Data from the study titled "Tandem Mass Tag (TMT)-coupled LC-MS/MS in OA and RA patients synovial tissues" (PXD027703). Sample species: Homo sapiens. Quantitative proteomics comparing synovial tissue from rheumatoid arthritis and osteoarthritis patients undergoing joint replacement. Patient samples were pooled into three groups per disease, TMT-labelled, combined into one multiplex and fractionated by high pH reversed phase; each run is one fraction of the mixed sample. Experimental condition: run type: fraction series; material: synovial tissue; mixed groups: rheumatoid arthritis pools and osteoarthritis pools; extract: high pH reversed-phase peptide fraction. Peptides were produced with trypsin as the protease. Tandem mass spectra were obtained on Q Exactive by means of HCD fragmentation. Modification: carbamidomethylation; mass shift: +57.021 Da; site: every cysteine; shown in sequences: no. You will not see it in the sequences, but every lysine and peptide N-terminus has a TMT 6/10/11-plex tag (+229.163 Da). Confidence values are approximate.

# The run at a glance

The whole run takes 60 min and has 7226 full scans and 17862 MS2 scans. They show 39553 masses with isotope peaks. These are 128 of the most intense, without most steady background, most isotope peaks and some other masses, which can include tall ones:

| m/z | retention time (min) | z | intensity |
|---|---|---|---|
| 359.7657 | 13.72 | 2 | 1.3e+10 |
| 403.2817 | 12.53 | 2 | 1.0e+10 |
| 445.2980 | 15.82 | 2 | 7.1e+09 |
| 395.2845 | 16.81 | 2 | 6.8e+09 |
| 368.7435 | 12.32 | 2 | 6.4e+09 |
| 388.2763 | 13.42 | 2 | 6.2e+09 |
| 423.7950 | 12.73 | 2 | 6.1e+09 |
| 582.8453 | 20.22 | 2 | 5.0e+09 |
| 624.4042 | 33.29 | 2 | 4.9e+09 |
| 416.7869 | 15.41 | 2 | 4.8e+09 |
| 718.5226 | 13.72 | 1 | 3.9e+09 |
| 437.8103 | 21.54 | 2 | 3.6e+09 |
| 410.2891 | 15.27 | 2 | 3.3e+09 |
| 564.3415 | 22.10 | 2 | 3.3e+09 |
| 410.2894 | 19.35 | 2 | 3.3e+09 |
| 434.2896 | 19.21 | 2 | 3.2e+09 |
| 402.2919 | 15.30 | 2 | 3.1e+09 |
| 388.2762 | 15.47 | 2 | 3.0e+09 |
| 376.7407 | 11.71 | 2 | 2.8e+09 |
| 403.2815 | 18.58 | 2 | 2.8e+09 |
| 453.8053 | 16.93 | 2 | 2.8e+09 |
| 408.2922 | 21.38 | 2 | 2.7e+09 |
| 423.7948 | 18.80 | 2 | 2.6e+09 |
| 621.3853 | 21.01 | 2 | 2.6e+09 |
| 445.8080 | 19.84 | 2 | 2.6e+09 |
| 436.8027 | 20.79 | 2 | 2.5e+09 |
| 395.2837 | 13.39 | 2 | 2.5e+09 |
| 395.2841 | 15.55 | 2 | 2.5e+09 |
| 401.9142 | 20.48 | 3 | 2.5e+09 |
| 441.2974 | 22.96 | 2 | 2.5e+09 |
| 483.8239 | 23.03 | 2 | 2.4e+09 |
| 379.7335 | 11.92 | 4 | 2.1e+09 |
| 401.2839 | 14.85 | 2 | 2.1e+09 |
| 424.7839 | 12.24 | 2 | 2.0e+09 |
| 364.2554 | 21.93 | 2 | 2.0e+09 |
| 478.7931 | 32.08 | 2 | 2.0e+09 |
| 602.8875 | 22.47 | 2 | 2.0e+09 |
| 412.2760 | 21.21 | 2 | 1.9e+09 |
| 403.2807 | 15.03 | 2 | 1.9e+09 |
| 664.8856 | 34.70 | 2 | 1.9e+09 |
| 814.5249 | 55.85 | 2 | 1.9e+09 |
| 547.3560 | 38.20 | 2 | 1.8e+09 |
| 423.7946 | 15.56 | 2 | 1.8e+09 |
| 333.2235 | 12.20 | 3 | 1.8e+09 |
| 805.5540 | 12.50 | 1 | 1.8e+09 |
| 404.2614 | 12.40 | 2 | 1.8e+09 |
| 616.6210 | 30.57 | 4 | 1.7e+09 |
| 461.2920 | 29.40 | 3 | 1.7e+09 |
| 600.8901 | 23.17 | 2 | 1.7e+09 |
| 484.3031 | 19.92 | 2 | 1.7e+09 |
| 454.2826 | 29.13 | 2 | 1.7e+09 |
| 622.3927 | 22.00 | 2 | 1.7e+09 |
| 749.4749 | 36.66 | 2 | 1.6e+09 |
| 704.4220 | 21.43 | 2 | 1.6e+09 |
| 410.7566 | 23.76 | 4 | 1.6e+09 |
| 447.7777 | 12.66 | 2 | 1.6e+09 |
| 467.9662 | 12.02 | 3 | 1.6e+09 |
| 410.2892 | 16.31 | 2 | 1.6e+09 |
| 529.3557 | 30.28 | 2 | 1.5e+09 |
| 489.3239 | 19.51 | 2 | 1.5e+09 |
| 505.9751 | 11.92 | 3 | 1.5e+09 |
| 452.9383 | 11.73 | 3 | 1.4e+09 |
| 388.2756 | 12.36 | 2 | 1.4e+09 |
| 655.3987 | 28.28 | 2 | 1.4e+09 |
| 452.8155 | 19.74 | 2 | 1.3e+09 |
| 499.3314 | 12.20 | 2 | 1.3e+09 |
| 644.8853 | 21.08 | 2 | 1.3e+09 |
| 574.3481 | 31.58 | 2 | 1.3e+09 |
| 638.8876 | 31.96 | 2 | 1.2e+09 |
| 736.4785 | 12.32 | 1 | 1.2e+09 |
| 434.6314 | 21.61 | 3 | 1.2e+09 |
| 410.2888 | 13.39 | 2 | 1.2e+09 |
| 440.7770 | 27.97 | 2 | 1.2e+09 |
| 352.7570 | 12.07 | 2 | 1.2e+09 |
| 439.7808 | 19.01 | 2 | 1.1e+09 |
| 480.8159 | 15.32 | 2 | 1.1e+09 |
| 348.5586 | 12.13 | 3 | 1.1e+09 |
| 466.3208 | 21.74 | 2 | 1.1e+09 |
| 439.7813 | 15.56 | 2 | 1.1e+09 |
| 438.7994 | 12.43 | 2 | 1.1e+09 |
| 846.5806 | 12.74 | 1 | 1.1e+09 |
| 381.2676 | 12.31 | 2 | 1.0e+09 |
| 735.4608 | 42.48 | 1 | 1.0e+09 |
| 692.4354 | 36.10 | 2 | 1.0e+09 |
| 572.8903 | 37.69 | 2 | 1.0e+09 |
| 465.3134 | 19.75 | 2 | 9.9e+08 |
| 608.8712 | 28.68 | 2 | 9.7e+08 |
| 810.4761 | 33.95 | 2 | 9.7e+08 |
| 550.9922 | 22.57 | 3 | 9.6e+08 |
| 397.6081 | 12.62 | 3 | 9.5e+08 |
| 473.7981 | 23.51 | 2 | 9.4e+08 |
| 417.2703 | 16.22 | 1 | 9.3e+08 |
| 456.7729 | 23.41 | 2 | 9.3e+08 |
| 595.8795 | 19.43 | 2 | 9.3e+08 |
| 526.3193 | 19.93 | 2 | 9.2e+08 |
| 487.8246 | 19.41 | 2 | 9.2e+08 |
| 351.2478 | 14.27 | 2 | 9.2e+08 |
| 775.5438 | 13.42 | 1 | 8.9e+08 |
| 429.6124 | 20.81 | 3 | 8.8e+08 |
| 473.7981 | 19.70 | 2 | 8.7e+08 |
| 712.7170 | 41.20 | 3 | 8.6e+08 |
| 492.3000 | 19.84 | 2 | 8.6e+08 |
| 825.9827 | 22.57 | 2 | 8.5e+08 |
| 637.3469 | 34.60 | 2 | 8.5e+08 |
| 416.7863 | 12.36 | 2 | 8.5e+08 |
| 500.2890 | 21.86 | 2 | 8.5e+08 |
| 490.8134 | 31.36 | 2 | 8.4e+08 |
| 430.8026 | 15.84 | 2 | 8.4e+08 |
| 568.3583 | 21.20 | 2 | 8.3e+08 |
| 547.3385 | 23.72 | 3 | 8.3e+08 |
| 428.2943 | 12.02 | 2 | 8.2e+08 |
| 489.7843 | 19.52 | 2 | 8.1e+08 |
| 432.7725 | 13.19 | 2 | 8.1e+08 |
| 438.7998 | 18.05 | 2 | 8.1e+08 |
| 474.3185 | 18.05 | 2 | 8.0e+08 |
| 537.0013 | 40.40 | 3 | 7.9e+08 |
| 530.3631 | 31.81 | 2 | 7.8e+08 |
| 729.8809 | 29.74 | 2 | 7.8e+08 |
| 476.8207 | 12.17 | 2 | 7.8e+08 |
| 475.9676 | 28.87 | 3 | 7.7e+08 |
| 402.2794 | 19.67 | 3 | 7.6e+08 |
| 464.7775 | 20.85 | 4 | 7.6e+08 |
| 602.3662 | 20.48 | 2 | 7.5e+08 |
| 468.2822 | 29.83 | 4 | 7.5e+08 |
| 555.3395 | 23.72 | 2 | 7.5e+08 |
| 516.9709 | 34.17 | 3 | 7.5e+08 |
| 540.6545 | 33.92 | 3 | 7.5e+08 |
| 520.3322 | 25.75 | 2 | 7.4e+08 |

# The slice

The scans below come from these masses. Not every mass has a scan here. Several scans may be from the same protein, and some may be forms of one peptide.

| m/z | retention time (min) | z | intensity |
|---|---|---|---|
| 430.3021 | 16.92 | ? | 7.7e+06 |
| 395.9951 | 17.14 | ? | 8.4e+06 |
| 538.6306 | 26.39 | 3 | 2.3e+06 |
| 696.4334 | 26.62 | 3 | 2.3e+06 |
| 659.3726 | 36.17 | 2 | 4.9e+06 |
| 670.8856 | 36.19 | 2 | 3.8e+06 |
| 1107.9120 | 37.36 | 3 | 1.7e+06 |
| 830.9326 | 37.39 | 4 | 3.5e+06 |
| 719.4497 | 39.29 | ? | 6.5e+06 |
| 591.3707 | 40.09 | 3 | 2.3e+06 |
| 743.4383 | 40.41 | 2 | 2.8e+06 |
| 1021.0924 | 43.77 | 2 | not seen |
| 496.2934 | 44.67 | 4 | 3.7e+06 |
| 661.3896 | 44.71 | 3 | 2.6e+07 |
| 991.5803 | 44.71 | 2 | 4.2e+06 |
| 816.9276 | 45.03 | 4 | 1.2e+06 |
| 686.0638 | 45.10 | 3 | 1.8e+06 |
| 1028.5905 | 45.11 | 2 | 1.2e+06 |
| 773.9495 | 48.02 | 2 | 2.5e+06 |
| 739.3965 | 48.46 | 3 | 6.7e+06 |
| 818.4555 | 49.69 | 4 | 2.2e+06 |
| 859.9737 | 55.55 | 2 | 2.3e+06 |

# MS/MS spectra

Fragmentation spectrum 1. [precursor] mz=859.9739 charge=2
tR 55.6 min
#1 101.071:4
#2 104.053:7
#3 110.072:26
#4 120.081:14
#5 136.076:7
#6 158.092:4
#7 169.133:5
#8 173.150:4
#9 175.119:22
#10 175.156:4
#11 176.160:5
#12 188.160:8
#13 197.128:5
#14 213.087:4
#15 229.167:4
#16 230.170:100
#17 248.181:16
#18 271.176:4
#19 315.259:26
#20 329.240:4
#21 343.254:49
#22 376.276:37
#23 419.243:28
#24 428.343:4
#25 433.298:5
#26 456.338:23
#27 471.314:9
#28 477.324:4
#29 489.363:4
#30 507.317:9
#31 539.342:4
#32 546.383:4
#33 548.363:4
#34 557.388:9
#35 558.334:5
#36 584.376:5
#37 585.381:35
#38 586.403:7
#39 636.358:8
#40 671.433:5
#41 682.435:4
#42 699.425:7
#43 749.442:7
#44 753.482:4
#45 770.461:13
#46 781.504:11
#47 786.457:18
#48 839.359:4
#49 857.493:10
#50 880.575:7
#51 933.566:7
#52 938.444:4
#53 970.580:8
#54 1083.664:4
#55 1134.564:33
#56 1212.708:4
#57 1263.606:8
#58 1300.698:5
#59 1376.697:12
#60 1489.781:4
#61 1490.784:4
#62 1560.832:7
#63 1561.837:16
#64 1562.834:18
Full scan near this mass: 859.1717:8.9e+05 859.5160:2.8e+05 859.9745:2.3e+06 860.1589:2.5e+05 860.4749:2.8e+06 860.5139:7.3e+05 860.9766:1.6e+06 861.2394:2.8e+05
Assignments:
175.119  y1 +R
419.243  y3 +ML
938.444  y8
1134.564  y10 +PV
1263.606  y11 +E
1376.697  y12 +L
343.254  b1 +L
456.338  b2 +L
585.381  b3 +E
682.435  b4 +P
781.504  b5 +V
880.575  b6 +V
1300.698  b10
158.092  y1-NH3
271.176  y2-NH3
315.259  a1
428.343  a2
557.388  a3
104.053  immonium M
230.170  tag ion
Sequence: LLEPVVSMSDMLR
How sure: 99%
Competing matches: none close
Source protein: Vacuolar protein sorting-associated protein 4B (VPS4B, O75351)

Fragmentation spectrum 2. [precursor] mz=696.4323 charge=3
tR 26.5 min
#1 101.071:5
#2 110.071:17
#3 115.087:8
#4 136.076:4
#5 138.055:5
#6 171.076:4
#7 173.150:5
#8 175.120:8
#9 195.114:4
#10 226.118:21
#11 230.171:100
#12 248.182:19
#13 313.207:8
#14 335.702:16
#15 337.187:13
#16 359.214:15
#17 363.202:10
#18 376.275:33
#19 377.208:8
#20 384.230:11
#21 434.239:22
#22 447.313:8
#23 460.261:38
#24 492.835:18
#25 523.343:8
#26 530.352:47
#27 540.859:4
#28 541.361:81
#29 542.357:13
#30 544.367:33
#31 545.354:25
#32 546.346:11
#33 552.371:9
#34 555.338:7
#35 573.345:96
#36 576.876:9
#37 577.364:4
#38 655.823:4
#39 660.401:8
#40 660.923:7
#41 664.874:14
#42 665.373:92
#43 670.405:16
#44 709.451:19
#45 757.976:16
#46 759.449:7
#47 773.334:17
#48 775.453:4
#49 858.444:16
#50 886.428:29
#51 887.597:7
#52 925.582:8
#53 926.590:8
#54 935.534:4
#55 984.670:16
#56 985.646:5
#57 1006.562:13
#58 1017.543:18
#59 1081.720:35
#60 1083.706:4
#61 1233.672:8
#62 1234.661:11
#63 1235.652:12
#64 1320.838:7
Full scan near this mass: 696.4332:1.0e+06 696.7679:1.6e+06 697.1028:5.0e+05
Assignments:
376.275  y1 +K
530.352  y3 +PG
887.597  y4 +K
984.670  y5 +P
492.835  y5(2+)
1081.720  y6 +P
541.361  y6(2+)
576.876  y7(2+) +A
1320.838  y9 +PA
660.923  y9(2+)
709.451  y10(2+) +P
757.976  y11(2+) +P
359.214  b1 +E
460.261  b2 +T
573.345  b3 +L
670.405  b4 +P
935.534  b7 +PPA
1006.562  b8 +A
555.338  b3-H2O
545.354  a3
195.114  int. PP
337.187  int. PPAA
363.202  int. PPPA
434.239  int. PPPAA
552.371  int. PPK
230.171  tag ion
Sequence: ETLPPPAAPPKPGK
How sure: 99%
Competing matches: none close
Source protein: Ras-associated and pleckstrin homology domains-containing protein 1 (RAPH1, Q70E73)

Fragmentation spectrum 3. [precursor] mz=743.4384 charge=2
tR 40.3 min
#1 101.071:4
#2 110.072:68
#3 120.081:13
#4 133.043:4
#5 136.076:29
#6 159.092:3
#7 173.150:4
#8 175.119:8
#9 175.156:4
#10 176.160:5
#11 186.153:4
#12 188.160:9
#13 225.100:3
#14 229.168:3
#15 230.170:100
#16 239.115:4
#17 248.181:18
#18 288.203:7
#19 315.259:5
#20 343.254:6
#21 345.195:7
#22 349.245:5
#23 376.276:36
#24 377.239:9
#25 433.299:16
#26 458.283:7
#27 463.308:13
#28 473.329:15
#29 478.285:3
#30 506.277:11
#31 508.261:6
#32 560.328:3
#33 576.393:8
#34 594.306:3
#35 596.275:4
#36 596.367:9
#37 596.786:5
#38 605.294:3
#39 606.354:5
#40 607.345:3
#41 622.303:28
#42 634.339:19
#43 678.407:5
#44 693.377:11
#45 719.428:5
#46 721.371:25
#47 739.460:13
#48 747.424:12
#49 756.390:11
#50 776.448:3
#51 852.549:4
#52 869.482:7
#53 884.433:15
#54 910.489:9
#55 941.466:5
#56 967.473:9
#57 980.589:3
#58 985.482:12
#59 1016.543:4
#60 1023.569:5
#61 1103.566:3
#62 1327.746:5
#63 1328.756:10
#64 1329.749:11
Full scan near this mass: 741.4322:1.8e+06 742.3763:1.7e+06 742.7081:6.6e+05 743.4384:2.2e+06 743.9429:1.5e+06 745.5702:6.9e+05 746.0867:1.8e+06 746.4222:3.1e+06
Assignments:
376.276  y1 +K
463.308  y2 +S
576.393  y3 +L
739.460  y4 +Y
852.549  y5 +I
980.589  y6 +Q
377.239  b1 +F
506.277  b2 +E
634.339  b3 +Q
747.424  b4 +I
910.489  b5 +Y
1023.569  b6 +L
349.245  a1
478.285  a2
719.428  a4
101.071  immonium Q
120.081  immonium F
136.076  immonium Y
230.170  tag ion
Sequence: FEQIYLSK
How sure: 99%
Competing matches: none close
Source protein: DNA-directed RNA polymerase II subunit RPB2 (POLR2B, P30876)

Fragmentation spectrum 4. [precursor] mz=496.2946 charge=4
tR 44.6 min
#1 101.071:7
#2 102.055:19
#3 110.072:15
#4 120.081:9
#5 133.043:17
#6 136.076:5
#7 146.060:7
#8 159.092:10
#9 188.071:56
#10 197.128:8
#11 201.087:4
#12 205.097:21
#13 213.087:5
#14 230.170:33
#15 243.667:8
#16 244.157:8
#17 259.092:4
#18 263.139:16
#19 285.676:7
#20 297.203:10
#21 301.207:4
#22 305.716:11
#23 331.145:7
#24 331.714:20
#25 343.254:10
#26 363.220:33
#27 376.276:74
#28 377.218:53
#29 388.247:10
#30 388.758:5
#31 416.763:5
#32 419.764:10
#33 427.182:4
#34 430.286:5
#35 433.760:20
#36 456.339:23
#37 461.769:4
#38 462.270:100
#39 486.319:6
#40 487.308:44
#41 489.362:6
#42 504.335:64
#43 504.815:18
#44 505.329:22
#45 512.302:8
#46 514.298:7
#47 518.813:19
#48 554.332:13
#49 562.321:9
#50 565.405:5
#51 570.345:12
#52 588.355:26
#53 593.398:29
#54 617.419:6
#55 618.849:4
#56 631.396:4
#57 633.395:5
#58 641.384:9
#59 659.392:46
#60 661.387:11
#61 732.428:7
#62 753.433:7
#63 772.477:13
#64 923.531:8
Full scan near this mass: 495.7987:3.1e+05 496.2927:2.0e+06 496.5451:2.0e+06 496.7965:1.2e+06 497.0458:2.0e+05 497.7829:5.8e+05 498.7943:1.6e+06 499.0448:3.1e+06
Assignments:
376.276  y1 +K
504.335  y2 +Q
617.419  y3 +I
343.254  b1 +I
456.339  b2 +L
593.398  b3 +H
297.203  b3(2+)
753.433  b4 +C
377.218  b4(2+)
433.760  b5(2+) +L
923.531  b6 +G
462.270  b6(2+)
518.813  b7(2+) +L
554.332  b8(2+) +A
618.849  b9(2+) +E
487.308  y2-NH3
244.157  y2-NH3(2+)
565.405  a3
661.387  parent(3+)
201.087  int. AE
259.092  int. EE
331.145  int. CLG
101.071  immonium Q
102.055  immonium E
110.072  immonium H
133.043  immonium C(cam)
230.170  tag ion
Sequence: ILHCLGLAEEIQK
How sure: 99%
Competing matches: none close
Source protein: Biliverdin reductase A (BLVRA, P53004)

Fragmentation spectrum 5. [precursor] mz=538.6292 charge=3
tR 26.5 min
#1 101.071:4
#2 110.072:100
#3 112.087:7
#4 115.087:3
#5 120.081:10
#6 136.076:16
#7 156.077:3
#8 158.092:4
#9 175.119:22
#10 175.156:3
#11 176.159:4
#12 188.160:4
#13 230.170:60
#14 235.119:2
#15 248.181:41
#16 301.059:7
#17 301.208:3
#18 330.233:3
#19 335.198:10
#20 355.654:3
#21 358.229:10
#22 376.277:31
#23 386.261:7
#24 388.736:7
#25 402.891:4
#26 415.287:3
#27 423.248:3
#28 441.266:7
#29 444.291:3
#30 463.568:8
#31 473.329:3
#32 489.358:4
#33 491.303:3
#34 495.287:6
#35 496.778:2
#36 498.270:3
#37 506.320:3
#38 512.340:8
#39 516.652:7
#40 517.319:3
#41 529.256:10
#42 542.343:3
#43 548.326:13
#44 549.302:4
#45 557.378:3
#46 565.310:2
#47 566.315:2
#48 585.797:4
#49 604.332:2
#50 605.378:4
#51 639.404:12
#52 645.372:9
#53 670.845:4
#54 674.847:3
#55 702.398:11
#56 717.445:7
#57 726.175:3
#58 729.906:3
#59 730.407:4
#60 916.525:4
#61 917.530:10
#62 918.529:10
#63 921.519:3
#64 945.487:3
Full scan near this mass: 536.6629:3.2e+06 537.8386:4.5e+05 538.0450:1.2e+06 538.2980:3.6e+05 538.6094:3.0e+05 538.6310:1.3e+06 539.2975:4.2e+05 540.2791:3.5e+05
Assignments:
175.119  y1 +R
444.291  y4 +LGV
557.378  y5 +L
945.487  y9
301.208  b1 +A
335.198  b4(2+) +RPN(deam)
529.256  b8(2+)
585.797  b9(2+) +L
670.845  b11(2+) +LG
158.092  y1-NH3
112.087  immonium R-NH3
230.170  tag ion
Sequence: ARPN(deam)CGGNLLGVR
How sure: 50%
Competing matches: other (50%)
Source protein: Aggrecan core protein (ACAN, P16112), if the peptide is right

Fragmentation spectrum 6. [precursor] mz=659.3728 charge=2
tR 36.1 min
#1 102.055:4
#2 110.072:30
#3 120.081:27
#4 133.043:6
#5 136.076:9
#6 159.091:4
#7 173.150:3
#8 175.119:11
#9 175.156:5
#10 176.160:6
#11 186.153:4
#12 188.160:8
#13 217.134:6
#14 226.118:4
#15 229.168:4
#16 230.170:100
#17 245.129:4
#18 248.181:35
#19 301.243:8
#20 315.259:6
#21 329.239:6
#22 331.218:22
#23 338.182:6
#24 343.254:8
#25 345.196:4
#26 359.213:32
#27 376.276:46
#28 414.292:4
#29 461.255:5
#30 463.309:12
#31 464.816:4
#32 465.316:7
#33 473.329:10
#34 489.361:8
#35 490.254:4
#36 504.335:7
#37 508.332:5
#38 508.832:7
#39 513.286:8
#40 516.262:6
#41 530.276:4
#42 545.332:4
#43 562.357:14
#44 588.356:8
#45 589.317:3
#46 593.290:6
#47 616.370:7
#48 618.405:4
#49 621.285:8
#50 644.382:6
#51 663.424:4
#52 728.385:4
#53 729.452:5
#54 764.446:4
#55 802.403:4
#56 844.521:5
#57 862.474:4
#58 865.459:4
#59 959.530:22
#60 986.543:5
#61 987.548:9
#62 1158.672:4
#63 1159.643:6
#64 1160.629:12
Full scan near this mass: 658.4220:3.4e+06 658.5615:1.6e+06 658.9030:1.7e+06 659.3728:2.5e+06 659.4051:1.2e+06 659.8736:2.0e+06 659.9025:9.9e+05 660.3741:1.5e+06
Assignments:
376.276  y1 +K
562.357  y2 +W
862.474  y5 +GGW
959.530  y6 +P
359.213  b1 +E
513.286  b3 +PG
545.332  y2-NH3
331.218  a1
102.055  immonium E
159.091  immonium W
230.170  tag ion
Sequence: EPGGWWK
How sure: 98%
Competing matches: none close
Source protein: 1-phosphatidylinositol 4,5-bisphosphate phosphodiesterase gamma-2 (PLCG2, P16885)

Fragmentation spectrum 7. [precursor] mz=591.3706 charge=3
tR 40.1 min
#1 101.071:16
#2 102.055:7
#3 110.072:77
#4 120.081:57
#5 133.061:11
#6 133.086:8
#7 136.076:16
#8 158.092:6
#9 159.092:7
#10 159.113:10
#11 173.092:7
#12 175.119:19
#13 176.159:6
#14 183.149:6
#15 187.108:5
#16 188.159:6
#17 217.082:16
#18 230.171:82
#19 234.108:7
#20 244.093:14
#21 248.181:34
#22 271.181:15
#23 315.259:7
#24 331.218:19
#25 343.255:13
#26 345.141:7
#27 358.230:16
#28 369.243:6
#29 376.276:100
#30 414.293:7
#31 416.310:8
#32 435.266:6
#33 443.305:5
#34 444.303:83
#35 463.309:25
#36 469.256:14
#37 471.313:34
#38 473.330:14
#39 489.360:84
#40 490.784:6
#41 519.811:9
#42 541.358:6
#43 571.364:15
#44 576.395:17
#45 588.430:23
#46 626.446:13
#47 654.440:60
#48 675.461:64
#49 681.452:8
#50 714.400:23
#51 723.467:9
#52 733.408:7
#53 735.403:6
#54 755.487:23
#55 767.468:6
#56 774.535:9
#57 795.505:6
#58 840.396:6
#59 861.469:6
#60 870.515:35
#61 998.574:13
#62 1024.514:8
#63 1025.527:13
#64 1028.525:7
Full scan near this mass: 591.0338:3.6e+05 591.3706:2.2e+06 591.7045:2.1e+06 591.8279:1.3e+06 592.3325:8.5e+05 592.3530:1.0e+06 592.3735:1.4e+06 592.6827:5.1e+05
Assignments:
376.276  y1 +K
489.360  y2 +I
588.430  y3 +V
675.461  y4 +S
774.535  y5 +V
331.218  b1 +T
444.303  b2 +L
541.358  b3 +P
654.440  b4 +L
755.487  b5 +T
870.515  b6 +D
998.574  b7 +Q
416.310  a2
626.446  a4
159.113  int. VS-CO
187.108  int. VS
217.082  int. TD
244.093  int. DQ
345.141  int. TDQ
101.071  immonium Q
230.171  tag ion
Sequence: TLPLTDQVSVIK
How sure: 99%
Competing matches: none close
Source protein: Splicing factor 3A subunit 1 (SF3A1, Q15459)

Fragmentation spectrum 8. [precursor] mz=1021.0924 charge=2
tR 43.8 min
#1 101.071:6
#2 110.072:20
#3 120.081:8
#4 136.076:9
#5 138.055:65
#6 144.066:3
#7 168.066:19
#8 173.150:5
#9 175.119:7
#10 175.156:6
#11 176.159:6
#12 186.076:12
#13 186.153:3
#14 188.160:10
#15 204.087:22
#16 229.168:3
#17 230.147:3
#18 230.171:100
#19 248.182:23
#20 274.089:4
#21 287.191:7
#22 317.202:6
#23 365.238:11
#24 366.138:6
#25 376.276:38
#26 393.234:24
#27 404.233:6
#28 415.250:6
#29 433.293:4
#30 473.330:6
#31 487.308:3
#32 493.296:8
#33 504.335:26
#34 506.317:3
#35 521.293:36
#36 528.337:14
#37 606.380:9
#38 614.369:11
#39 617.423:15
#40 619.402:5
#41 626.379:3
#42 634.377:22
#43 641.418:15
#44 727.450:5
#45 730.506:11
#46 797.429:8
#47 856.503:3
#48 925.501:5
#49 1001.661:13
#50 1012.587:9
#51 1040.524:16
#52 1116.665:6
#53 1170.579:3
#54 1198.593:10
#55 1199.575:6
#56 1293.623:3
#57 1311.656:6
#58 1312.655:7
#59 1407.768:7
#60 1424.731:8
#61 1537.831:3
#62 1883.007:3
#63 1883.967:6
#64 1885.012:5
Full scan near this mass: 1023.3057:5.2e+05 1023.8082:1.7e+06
Assignments:
376.276  y1 +K
504.335  y2 +Q
617.423  y3 +I
730.506  y4 +L
1001.661  y7 +GTL
393.234  b1 +Y
521.293  b2 +Q
634.377  b3 +I
797.429  b4 +Y
925.501  b5 +Q
1040.524  b6 +D
1198.593  b8 +GT
1537.831  b11 +LLI
487.308  y2-NH3
614.369  y9-NH3(2+)
365.238  a1
493.296  a2
606.380  a3
1012.587  parent-NH3(2+)
101.071  immonium Q
136.076  immonium Y
230.171  tag ion
Sequence: YQIYQDGTLLIQK
How sure: 99%
Competing matches: none close
Source protein: Matrix-remodeling-associated protein 5 (MXRA5, Q9NR99)

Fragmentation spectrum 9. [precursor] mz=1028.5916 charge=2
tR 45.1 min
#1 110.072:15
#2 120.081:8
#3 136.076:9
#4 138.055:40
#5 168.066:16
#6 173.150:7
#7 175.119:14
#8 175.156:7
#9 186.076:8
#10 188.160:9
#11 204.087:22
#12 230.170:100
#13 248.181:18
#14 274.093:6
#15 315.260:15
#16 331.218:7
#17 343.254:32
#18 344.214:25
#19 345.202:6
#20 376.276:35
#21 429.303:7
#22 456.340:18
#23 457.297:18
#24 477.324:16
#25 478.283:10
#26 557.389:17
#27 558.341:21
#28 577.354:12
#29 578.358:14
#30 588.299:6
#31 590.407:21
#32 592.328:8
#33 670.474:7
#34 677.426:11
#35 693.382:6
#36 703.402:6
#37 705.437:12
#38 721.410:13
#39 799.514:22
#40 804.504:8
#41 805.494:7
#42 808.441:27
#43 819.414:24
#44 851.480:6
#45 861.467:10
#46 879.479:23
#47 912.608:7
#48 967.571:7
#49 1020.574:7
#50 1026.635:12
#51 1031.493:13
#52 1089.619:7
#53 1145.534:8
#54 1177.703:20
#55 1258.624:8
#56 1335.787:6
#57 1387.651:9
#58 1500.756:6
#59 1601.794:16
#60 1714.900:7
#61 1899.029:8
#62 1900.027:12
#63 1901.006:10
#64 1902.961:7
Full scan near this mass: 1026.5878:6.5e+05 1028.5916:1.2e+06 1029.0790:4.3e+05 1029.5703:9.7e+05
Assignments:
376.276  y1 +K
477.324  y2 +T
590.407  y3 +I
705.437  y4 +D
804.504  y5 +V
967.571  y6 +Y
1177.703  y8 +PL
1335.787  y10 +SA
344.214  b1 +N
457.297  b2 +L
558.341  b3 +T
721.410  b4 +Y
808.441  b5 +S
879.479  b6 +A
1089.619  b8 +PL
703.402  b4-H2O
861.467  b6-H2O
429.303  a2
851.480  a6
136.076  immonium Y
230.170  tag ion
Sequence: NLTYSAPLYVDITK
How sure: 99%
Competing matches: none close
Source protein: DNA-directed RNA polymerase II subunit RPB2 (POLR2B, P30876)

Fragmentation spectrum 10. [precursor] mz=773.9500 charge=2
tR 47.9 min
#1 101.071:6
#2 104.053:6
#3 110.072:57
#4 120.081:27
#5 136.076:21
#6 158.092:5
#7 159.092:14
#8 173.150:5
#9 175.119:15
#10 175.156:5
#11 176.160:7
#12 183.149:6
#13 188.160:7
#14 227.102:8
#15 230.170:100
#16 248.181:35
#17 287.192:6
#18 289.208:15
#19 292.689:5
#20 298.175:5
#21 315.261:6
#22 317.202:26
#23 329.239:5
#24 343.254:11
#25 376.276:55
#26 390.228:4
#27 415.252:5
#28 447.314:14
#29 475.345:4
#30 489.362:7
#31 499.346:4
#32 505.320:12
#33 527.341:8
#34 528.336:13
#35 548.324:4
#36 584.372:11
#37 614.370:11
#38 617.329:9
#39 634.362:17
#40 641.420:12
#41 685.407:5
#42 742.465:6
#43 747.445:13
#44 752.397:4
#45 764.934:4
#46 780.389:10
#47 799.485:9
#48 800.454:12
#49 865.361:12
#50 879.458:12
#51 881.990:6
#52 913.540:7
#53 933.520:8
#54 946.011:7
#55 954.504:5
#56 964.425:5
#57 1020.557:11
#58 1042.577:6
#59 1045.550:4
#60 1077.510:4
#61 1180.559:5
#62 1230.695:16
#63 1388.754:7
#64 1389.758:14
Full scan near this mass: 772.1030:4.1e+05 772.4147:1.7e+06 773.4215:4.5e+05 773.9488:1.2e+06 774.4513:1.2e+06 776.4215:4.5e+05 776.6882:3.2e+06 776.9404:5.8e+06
Assignments:
376.276  y1 +K
505.320  y2 +E
634.362  y3 +E
747.445  y4 +I
933.520  y5 +W
1020.557  y6 +S
1230.695  y8 +PL
317.202  b1 +S
527.341  b3 +PL
614.370  b4 +S
800.454  b5 +W
913.540  b6 +I
1042.577  b7 +E
617.329  y3-NH3
289.208  a1
499.346  a3
298.175  int. PLS
159.092  immonium W
230.170  tag ion
Sequence: SPLSWIEEK
How sure: 99%
Competing matches: none close
Source protein: Biliverdin reductase A (BLVRA, P53004)
Probably co-isolated: GIGCYVWDTPQILHAK (3+, m/z 772.75): y2 447.314, y3 584.372, b5 780.389, b6 879.458, b8 1180.559

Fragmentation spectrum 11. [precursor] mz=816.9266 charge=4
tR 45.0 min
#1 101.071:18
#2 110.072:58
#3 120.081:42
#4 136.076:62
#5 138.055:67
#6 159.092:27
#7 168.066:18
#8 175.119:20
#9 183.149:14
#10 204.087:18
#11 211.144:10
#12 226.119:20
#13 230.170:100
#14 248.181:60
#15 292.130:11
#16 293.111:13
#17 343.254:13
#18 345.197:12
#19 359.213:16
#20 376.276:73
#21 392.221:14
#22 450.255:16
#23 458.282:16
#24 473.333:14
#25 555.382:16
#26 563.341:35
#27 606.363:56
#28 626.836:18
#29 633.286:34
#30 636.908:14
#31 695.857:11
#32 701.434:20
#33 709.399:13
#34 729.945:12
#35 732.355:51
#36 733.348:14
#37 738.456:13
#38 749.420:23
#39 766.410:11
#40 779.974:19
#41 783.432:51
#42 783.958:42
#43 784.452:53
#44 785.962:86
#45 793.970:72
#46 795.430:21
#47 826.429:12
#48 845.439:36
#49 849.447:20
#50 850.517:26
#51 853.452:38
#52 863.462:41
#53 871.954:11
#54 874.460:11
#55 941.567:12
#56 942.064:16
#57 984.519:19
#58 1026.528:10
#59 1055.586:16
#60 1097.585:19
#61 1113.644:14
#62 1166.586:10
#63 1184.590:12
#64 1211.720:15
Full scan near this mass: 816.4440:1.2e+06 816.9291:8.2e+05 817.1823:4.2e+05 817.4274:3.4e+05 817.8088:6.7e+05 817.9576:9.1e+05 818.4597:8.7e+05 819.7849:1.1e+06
Assignments:
376.276  y1 +K
1211.720  y6
606.363  y6(2+)
871.954  y10(2+)
984.519  y12(2+) +PQ
450.255  b2 +GY
563.341  b3 +I
749.420  b4 +W
863.462  b5 +N
1026.528  b6 +Y
1184.590  b8 +GT
1166.586  b8-H2O
101.071  immonium Q
110.072  immonium H
136.076  immonium Y
159.092  immonium W
230.170  tag ion
Sequence: GYIWNYGTLPQTWEDPHEKDK
How sure: 99%
Competing matches: none close
Source protein: Inorganic pyrophosphatase 2, mitochondrial (PPA2, Q9H2U2)

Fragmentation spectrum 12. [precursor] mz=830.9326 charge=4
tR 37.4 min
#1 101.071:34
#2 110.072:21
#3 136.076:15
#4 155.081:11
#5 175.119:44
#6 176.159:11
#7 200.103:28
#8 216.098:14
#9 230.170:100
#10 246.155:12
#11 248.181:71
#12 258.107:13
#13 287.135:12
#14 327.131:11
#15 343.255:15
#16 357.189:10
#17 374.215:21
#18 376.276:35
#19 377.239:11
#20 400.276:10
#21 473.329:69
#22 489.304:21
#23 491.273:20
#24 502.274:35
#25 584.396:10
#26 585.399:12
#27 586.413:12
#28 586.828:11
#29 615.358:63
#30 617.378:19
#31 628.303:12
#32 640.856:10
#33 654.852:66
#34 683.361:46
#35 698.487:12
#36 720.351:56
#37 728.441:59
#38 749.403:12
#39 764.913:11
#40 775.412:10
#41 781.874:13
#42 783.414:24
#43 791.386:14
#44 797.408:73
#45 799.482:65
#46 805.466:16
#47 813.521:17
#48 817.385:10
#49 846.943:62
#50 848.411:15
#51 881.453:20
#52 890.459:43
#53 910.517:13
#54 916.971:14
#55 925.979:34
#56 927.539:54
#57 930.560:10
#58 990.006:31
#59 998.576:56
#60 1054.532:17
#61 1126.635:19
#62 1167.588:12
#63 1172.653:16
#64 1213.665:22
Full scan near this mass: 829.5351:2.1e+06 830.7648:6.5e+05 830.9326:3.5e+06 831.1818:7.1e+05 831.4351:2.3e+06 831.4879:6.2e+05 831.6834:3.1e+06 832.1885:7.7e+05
Assignments:
175.119  y1 +R
246.155  y2 +A
374.215  y3 +Q
502.274  y4 +Q
615.358  y5 +L
728.441  y6 +I
799.482  y7 +A
927.539  y8 +Q
998.576  y9 +A
1126.635  y10 +Q
1213.665  y11 +S
377.239  b1 +F
720.351  b6
791.386  b7 +A
848.411  b8 +G
797.408  b13(2+)
846.943  b14(2+) +V
890.459  b15(2+) +S
925.979  b16(2+) +A
990.006  b17(2+) +Q
1054.532  b18(2+) +E
357.189  y3-NH3
910.517  y8-NH3
881.453  b15-H2O(2+)
916.971  b16-H2O(2+)
155.081  int. GP
200.103  int. AQ
216.098  int. SQ
258.107  int. QE
287.135  int. SAQ
101.071  immonium Q
230.170  tag ion
Sequence: FGGGGDAGSKGPM(ox)VSAQESQAQAILQQAR
How sure: 99%
Competing matches: none close
Source protein: Collagen alpha-1(V) chain (COL5A1, P20908)

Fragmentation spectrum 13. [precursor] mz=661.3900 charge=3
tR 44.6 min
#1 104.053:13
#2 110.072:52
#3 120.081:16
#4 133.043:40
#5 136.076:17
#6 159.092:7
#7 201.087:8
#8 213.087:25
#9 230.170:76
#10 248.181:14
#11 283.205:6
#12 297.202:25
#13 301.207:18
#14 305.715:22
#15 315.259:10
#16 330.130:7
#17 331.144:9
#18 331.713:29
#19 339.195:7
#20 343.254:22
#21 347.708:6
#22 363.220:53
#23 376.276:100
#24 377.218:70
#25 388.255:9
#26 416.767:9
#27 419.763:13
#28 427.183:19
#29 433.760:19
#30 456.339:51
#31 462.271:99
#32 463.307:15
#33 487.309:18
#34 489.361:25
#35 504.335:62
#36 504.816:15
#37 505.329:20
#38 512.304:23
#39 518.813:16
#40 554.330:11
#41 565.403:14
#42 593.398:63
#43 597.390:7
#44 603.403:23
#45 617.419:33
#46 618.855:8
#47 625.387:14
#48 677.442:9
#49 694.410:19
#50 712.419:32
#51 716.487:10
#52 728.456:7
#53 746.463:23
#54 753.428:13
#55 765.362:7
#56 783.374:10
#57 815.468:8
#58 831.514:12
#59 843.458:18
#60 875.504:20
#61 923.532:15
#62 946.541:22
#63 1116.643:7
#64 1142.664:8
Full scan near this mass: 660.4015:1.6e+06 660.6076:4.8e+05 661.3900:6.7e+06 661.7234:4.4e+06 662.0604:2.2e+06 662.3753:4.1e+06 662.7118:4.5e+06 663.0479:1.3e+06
The same neutral mass as scan 4, in a different charge state and at about the same time. Shared peaks include scan 4's b6, b6(2+), b7(2+), b8(2+), b9(2+), y1, y2 and y3.
Assignments:
376.276  y1 +K
504.335  y2 +Q
617.419  y3 +I
746.463  y4 +E
875.504  y5 +E
946.541  y6 +A
1116.643  y8 +GL
343.254  b1 +I
456.339  b2 +L
593.398  b3 +H
297.202  b3(2+)
753.428  b4 +C
377.218  b4(2+)
433.760  b5(2+) +L
923.532  b6 +G
462.271  b6(2+)
518.813  b7(2+) +L
554.330  b8(2+) +A
618.855  b9(2+) +E
487.309  y2-NH3
728.456  y4-H2O
315.259  a1
565.403  a3
201.087  int. AE
330.130  int. AEE
331.144  int. CLG
110.072  immonium H
133.043  immonium C(cam)
230.170  tag ion
Sequence: ILHCLGLAEEIQK
How sure: 99%
Competing matches: none close
Source protein: Biliverdin reductase A (BLVRA, P53004)
Probably co-isolated: APNISMPDVDLNLK (3+, m/z 662.38): y2 489.361, b3 512.304, y3 603.403, b4 625.387, b5 712.419, y4 716.487, y5 831.514, b6 843.458, y8 1142.664

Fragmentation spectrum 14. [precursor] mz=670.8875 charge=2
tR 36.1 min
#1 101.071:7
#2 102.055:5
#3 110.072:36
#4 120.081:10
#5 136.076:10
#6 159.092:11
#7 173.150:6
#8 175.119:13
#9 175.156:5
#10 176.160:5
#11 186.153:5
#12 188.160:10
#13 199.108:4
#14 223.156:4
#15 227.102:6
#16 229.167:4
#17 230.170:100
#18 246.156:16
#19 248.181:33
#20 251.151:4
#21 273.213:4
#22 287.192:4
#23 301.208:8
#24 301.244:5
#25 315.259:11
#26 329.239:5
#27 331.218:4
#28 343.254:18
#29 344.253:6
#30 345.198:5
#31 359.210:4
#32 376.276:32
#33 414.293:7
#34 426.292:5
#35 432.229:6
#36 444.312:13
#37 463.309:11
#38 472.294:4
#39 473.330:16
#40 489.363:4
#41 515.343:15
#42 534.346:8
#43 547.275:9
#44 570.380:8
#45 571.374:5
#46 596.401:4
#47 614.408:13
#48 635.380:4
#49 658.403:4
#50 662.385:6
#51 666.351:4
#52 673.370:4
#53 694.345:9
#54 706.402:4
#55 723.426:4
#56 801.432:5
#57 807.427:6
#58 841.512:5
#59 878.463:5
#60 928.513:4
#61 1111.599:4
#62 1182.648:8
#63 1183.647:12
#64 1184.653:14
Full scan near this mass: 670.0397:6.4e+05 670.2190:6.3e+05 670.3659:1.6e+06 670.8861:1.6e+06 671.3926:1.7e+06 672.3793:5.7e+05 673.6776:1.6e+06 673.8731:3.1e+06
Assignments:
376.276  y1 +K
463.309  y2 +S
534.346  y3 +A
287.192  b1 +G
547.275  b3 +ME
694.345  b4 +F
807.427  b5 +L
878.463  b6 +A
666.351  a4
102.055  immonium E
120.081  immonium F
230.170  tag ion
Sequence: GMEFLASK
How sure: 99%
Competing matches: none close
Source protein: Platelet-derived growth factor receptor alpha (PDGFRA, P16234) (or a close relative)

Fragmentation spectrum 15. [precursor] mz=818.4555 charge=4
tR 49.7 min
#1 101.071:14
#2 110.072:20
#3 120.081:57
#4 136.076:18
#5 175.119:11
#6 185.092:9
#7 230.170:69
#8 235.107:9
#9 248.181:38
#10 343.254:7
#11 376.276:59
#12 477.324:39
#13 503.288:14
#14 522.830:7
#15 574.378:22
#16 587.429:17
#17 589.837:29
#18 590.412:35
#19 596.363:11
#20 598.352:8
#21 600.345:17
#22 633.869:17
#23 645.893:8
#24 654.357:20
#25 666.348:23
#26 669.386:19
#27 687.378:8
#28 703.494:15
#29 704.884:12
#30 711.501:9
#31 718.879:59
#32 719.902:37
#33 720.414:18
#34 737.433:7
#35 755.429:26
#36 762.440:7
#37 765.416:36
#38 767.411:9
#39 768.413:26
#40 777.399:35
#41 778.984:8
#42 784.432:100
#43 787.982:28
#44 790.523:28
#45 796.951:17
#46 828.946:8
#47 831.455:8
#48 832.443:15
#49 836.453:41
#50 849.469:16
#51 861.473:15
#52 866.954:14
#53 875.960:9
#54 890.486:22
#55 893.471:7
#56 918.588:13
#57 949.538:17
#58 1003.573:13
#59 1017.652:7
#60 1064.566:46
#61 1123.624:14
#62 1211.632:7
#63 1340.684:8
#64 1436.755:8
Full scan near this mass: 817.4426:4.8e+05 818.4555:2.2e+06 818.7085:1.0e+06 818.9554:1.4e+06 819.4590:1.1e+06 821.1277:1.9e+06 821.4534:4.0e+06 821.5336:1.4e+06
Assignments:
175.119  y1 +R
503.288  y4 +SQL
600.345  y5 +P
687.378  y6 +S
784.432  y7 +P
1211.632  y11
777.399  b5
890.486  b6 +L
1003.573  b7 +L
787.982  b10(2+) +LTK
1123.624  b17(2+)
767.411  y7-NH3
778.984  b10-H2O(2+)
101.071  immonium Q
120.081  immonium F
230.170  tag ion
Sequence: EVFGDLLLTKPTEASADQLPSPSQLR
How sure: 90%
Competing matches: none close
Source protein: 1-phosphatidylinositol 4,5-bisphosphate phosphodiesterase gamma-2 (PLCG2, P16885)

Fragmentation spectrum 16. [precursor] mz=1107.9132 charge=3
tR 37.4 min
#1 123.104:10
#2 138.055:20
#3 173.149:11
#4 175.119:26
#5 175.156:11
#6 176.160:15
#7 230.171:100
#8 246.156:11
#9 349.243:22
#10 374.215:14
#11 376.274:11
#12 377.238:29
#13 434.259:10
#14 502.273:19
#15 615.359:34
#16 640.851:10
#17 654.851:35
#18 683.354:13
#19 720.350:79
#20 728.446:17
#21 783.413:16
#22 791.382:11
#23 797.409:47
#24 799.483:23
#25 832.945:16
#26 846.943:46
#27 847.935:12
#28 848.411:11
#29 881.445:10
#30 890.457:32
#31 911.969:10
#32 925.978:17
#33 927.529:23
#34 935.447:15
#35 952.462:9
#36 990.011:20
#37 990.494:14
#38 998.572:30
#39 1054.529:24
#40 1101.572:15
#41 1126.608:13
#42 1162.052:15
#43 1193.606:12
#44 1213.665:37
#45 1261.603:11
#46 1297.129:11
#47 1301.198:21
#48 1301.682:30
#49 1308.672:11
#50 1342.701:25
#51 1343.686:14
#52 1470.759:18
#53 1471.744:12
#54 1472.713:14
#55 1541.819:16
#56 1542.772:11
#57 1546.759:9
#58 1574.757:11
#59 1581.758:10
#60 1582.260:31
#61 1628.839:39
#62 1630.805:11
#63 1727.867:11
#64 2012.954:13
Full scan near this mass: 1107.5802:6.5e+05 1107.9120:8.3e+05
Assignments:
175.119  y1 +R
246.156  y2 +A
374.215  y3 +Q
502.273  y4 +Q
615.359  y5 +L
728.446  y6 +I
799.483  y7 +A
927.529  y8 +Q
998.572  y9 +A
1213.665  y11 +SQ
1342.701  y12 +E
1470.759  y13 +Q
1541.819  y14 +A
1628.839  y15 +S
1301.198  y23(2+)
377.238  b1 +F
434.259  b2 +G
720.350  b6
791.382  b7 +A
848.411  b8 +G
935.447  b9 +S
797.409  b13(2+)
846.943  b14(2+) +V
890.457  b15(2+) +S
925.978  b16(2+) +A
990.011  b17(2+) +Q
1054.529  b18(2+) +E
1261.603  b22(2+)
1297.129  b23(2+) +A
881.445  b15-H2O(2+)
349.243  a1
1101.572  parent-H2O(3+)
230.171  tag ion
Sequence: FGGGGDAGSKGPM(ox)VSAQESQAQAILQQAR via the M+1 peak
How sure: 80%
Competing matches: FGGGGDAGSKGP(ox)MVSAQESQAQAILQQAR via the M+1 peak (20%)
The fragments leave the site open.
Source protein: Collagen alpha-1(V) chain (COL5A1, P20908)

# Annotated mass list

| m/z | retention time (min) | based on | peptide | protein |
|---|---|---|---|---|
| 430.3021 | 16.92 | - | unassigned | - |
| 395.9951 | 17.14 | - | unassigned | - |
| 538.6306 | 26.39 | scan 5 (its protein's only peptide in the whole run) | ARPN(deam)CGGNLLGVR (uncertain) | ACAN, if the peptide is right (rests on one peptide) |
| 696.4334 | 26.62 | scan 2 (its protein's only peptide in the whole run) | ETLPPPAAPPKPGK | RAPH1 (rests on one peptide) |
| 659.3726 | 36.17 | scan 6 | EPGGWWK | PLCG2 |
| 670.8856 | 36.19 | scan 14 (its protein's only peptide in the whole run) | GMEFLASK | PDGFRA (or a close relative) (rests on one peptide) |
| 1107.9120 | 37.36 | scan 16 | FGGGGDAGSKGPM(ox)VSAQESQAQAILQQAR via the M+1 peak (site uncertain) | COL5A1 |
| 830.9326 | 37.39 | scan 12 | FGGGGDAGSKGPM(ox)VSAQESQAQAILQQAR | COL5A1 |
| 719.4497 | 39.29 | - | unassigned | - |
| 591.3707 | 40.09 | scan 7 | TLPLTDQVSVIK | SF3A1 |
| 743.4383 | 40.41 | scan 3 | FEQIYLSK | POLR2B |
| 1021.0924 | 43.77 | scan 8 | YQIYQDGTLLIQK | MXRA5 |
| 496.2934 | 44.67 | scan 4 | ILHCLGLAEEIQK | BLVRA |
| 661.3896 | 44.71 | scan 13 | ILHCLGLAEEIQK | BLVRA |
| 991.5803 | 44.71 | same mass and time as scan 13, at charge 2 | ILHCLGLAEEIQK | BLVRA |
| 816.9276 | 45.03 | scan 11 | GYIWNYGTLPQTWEDPHEKDK | PPA2 |
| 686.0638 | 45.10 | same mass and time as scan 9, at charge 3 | NLTYSAPLYVDITK | POLR2B |
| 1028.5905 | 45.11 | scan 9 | NLTYSAPLYVDITK | POLR2B |
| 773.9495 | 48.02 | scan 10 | SPLSWIEEK | BLVRA |
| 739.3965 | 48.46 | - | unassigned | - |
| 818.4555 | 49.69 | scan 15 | EVFGDLLLTKPTEASADQLPSPSQLR | PLCG2 |
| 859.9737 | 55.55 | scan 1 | LLEPVVSMSDMLR | VPS4B |

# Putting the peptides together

- Scans 3 and 9: 2 peptides of DNA-directed RNA polymerase II subunit RPB2 (POLR2B, P30876). These scans cover residues 88-95 and 117-130 of its 1174 residues.
- Scans 4, 10 and 13: 2 peptides of Biliverdin reductase A (BLVRA, P53004). These scans cover residues 211-219 and 278-290 of its 296 residues.
- Scans 6 and 15: 2 peptides of 1-phosphatidylinositol 4,5-bisphosphate phosphodiesterase gamma-2 (PLCG2, P16885). These scans cover residues 423-448 and 802-808 of its 1265 residues.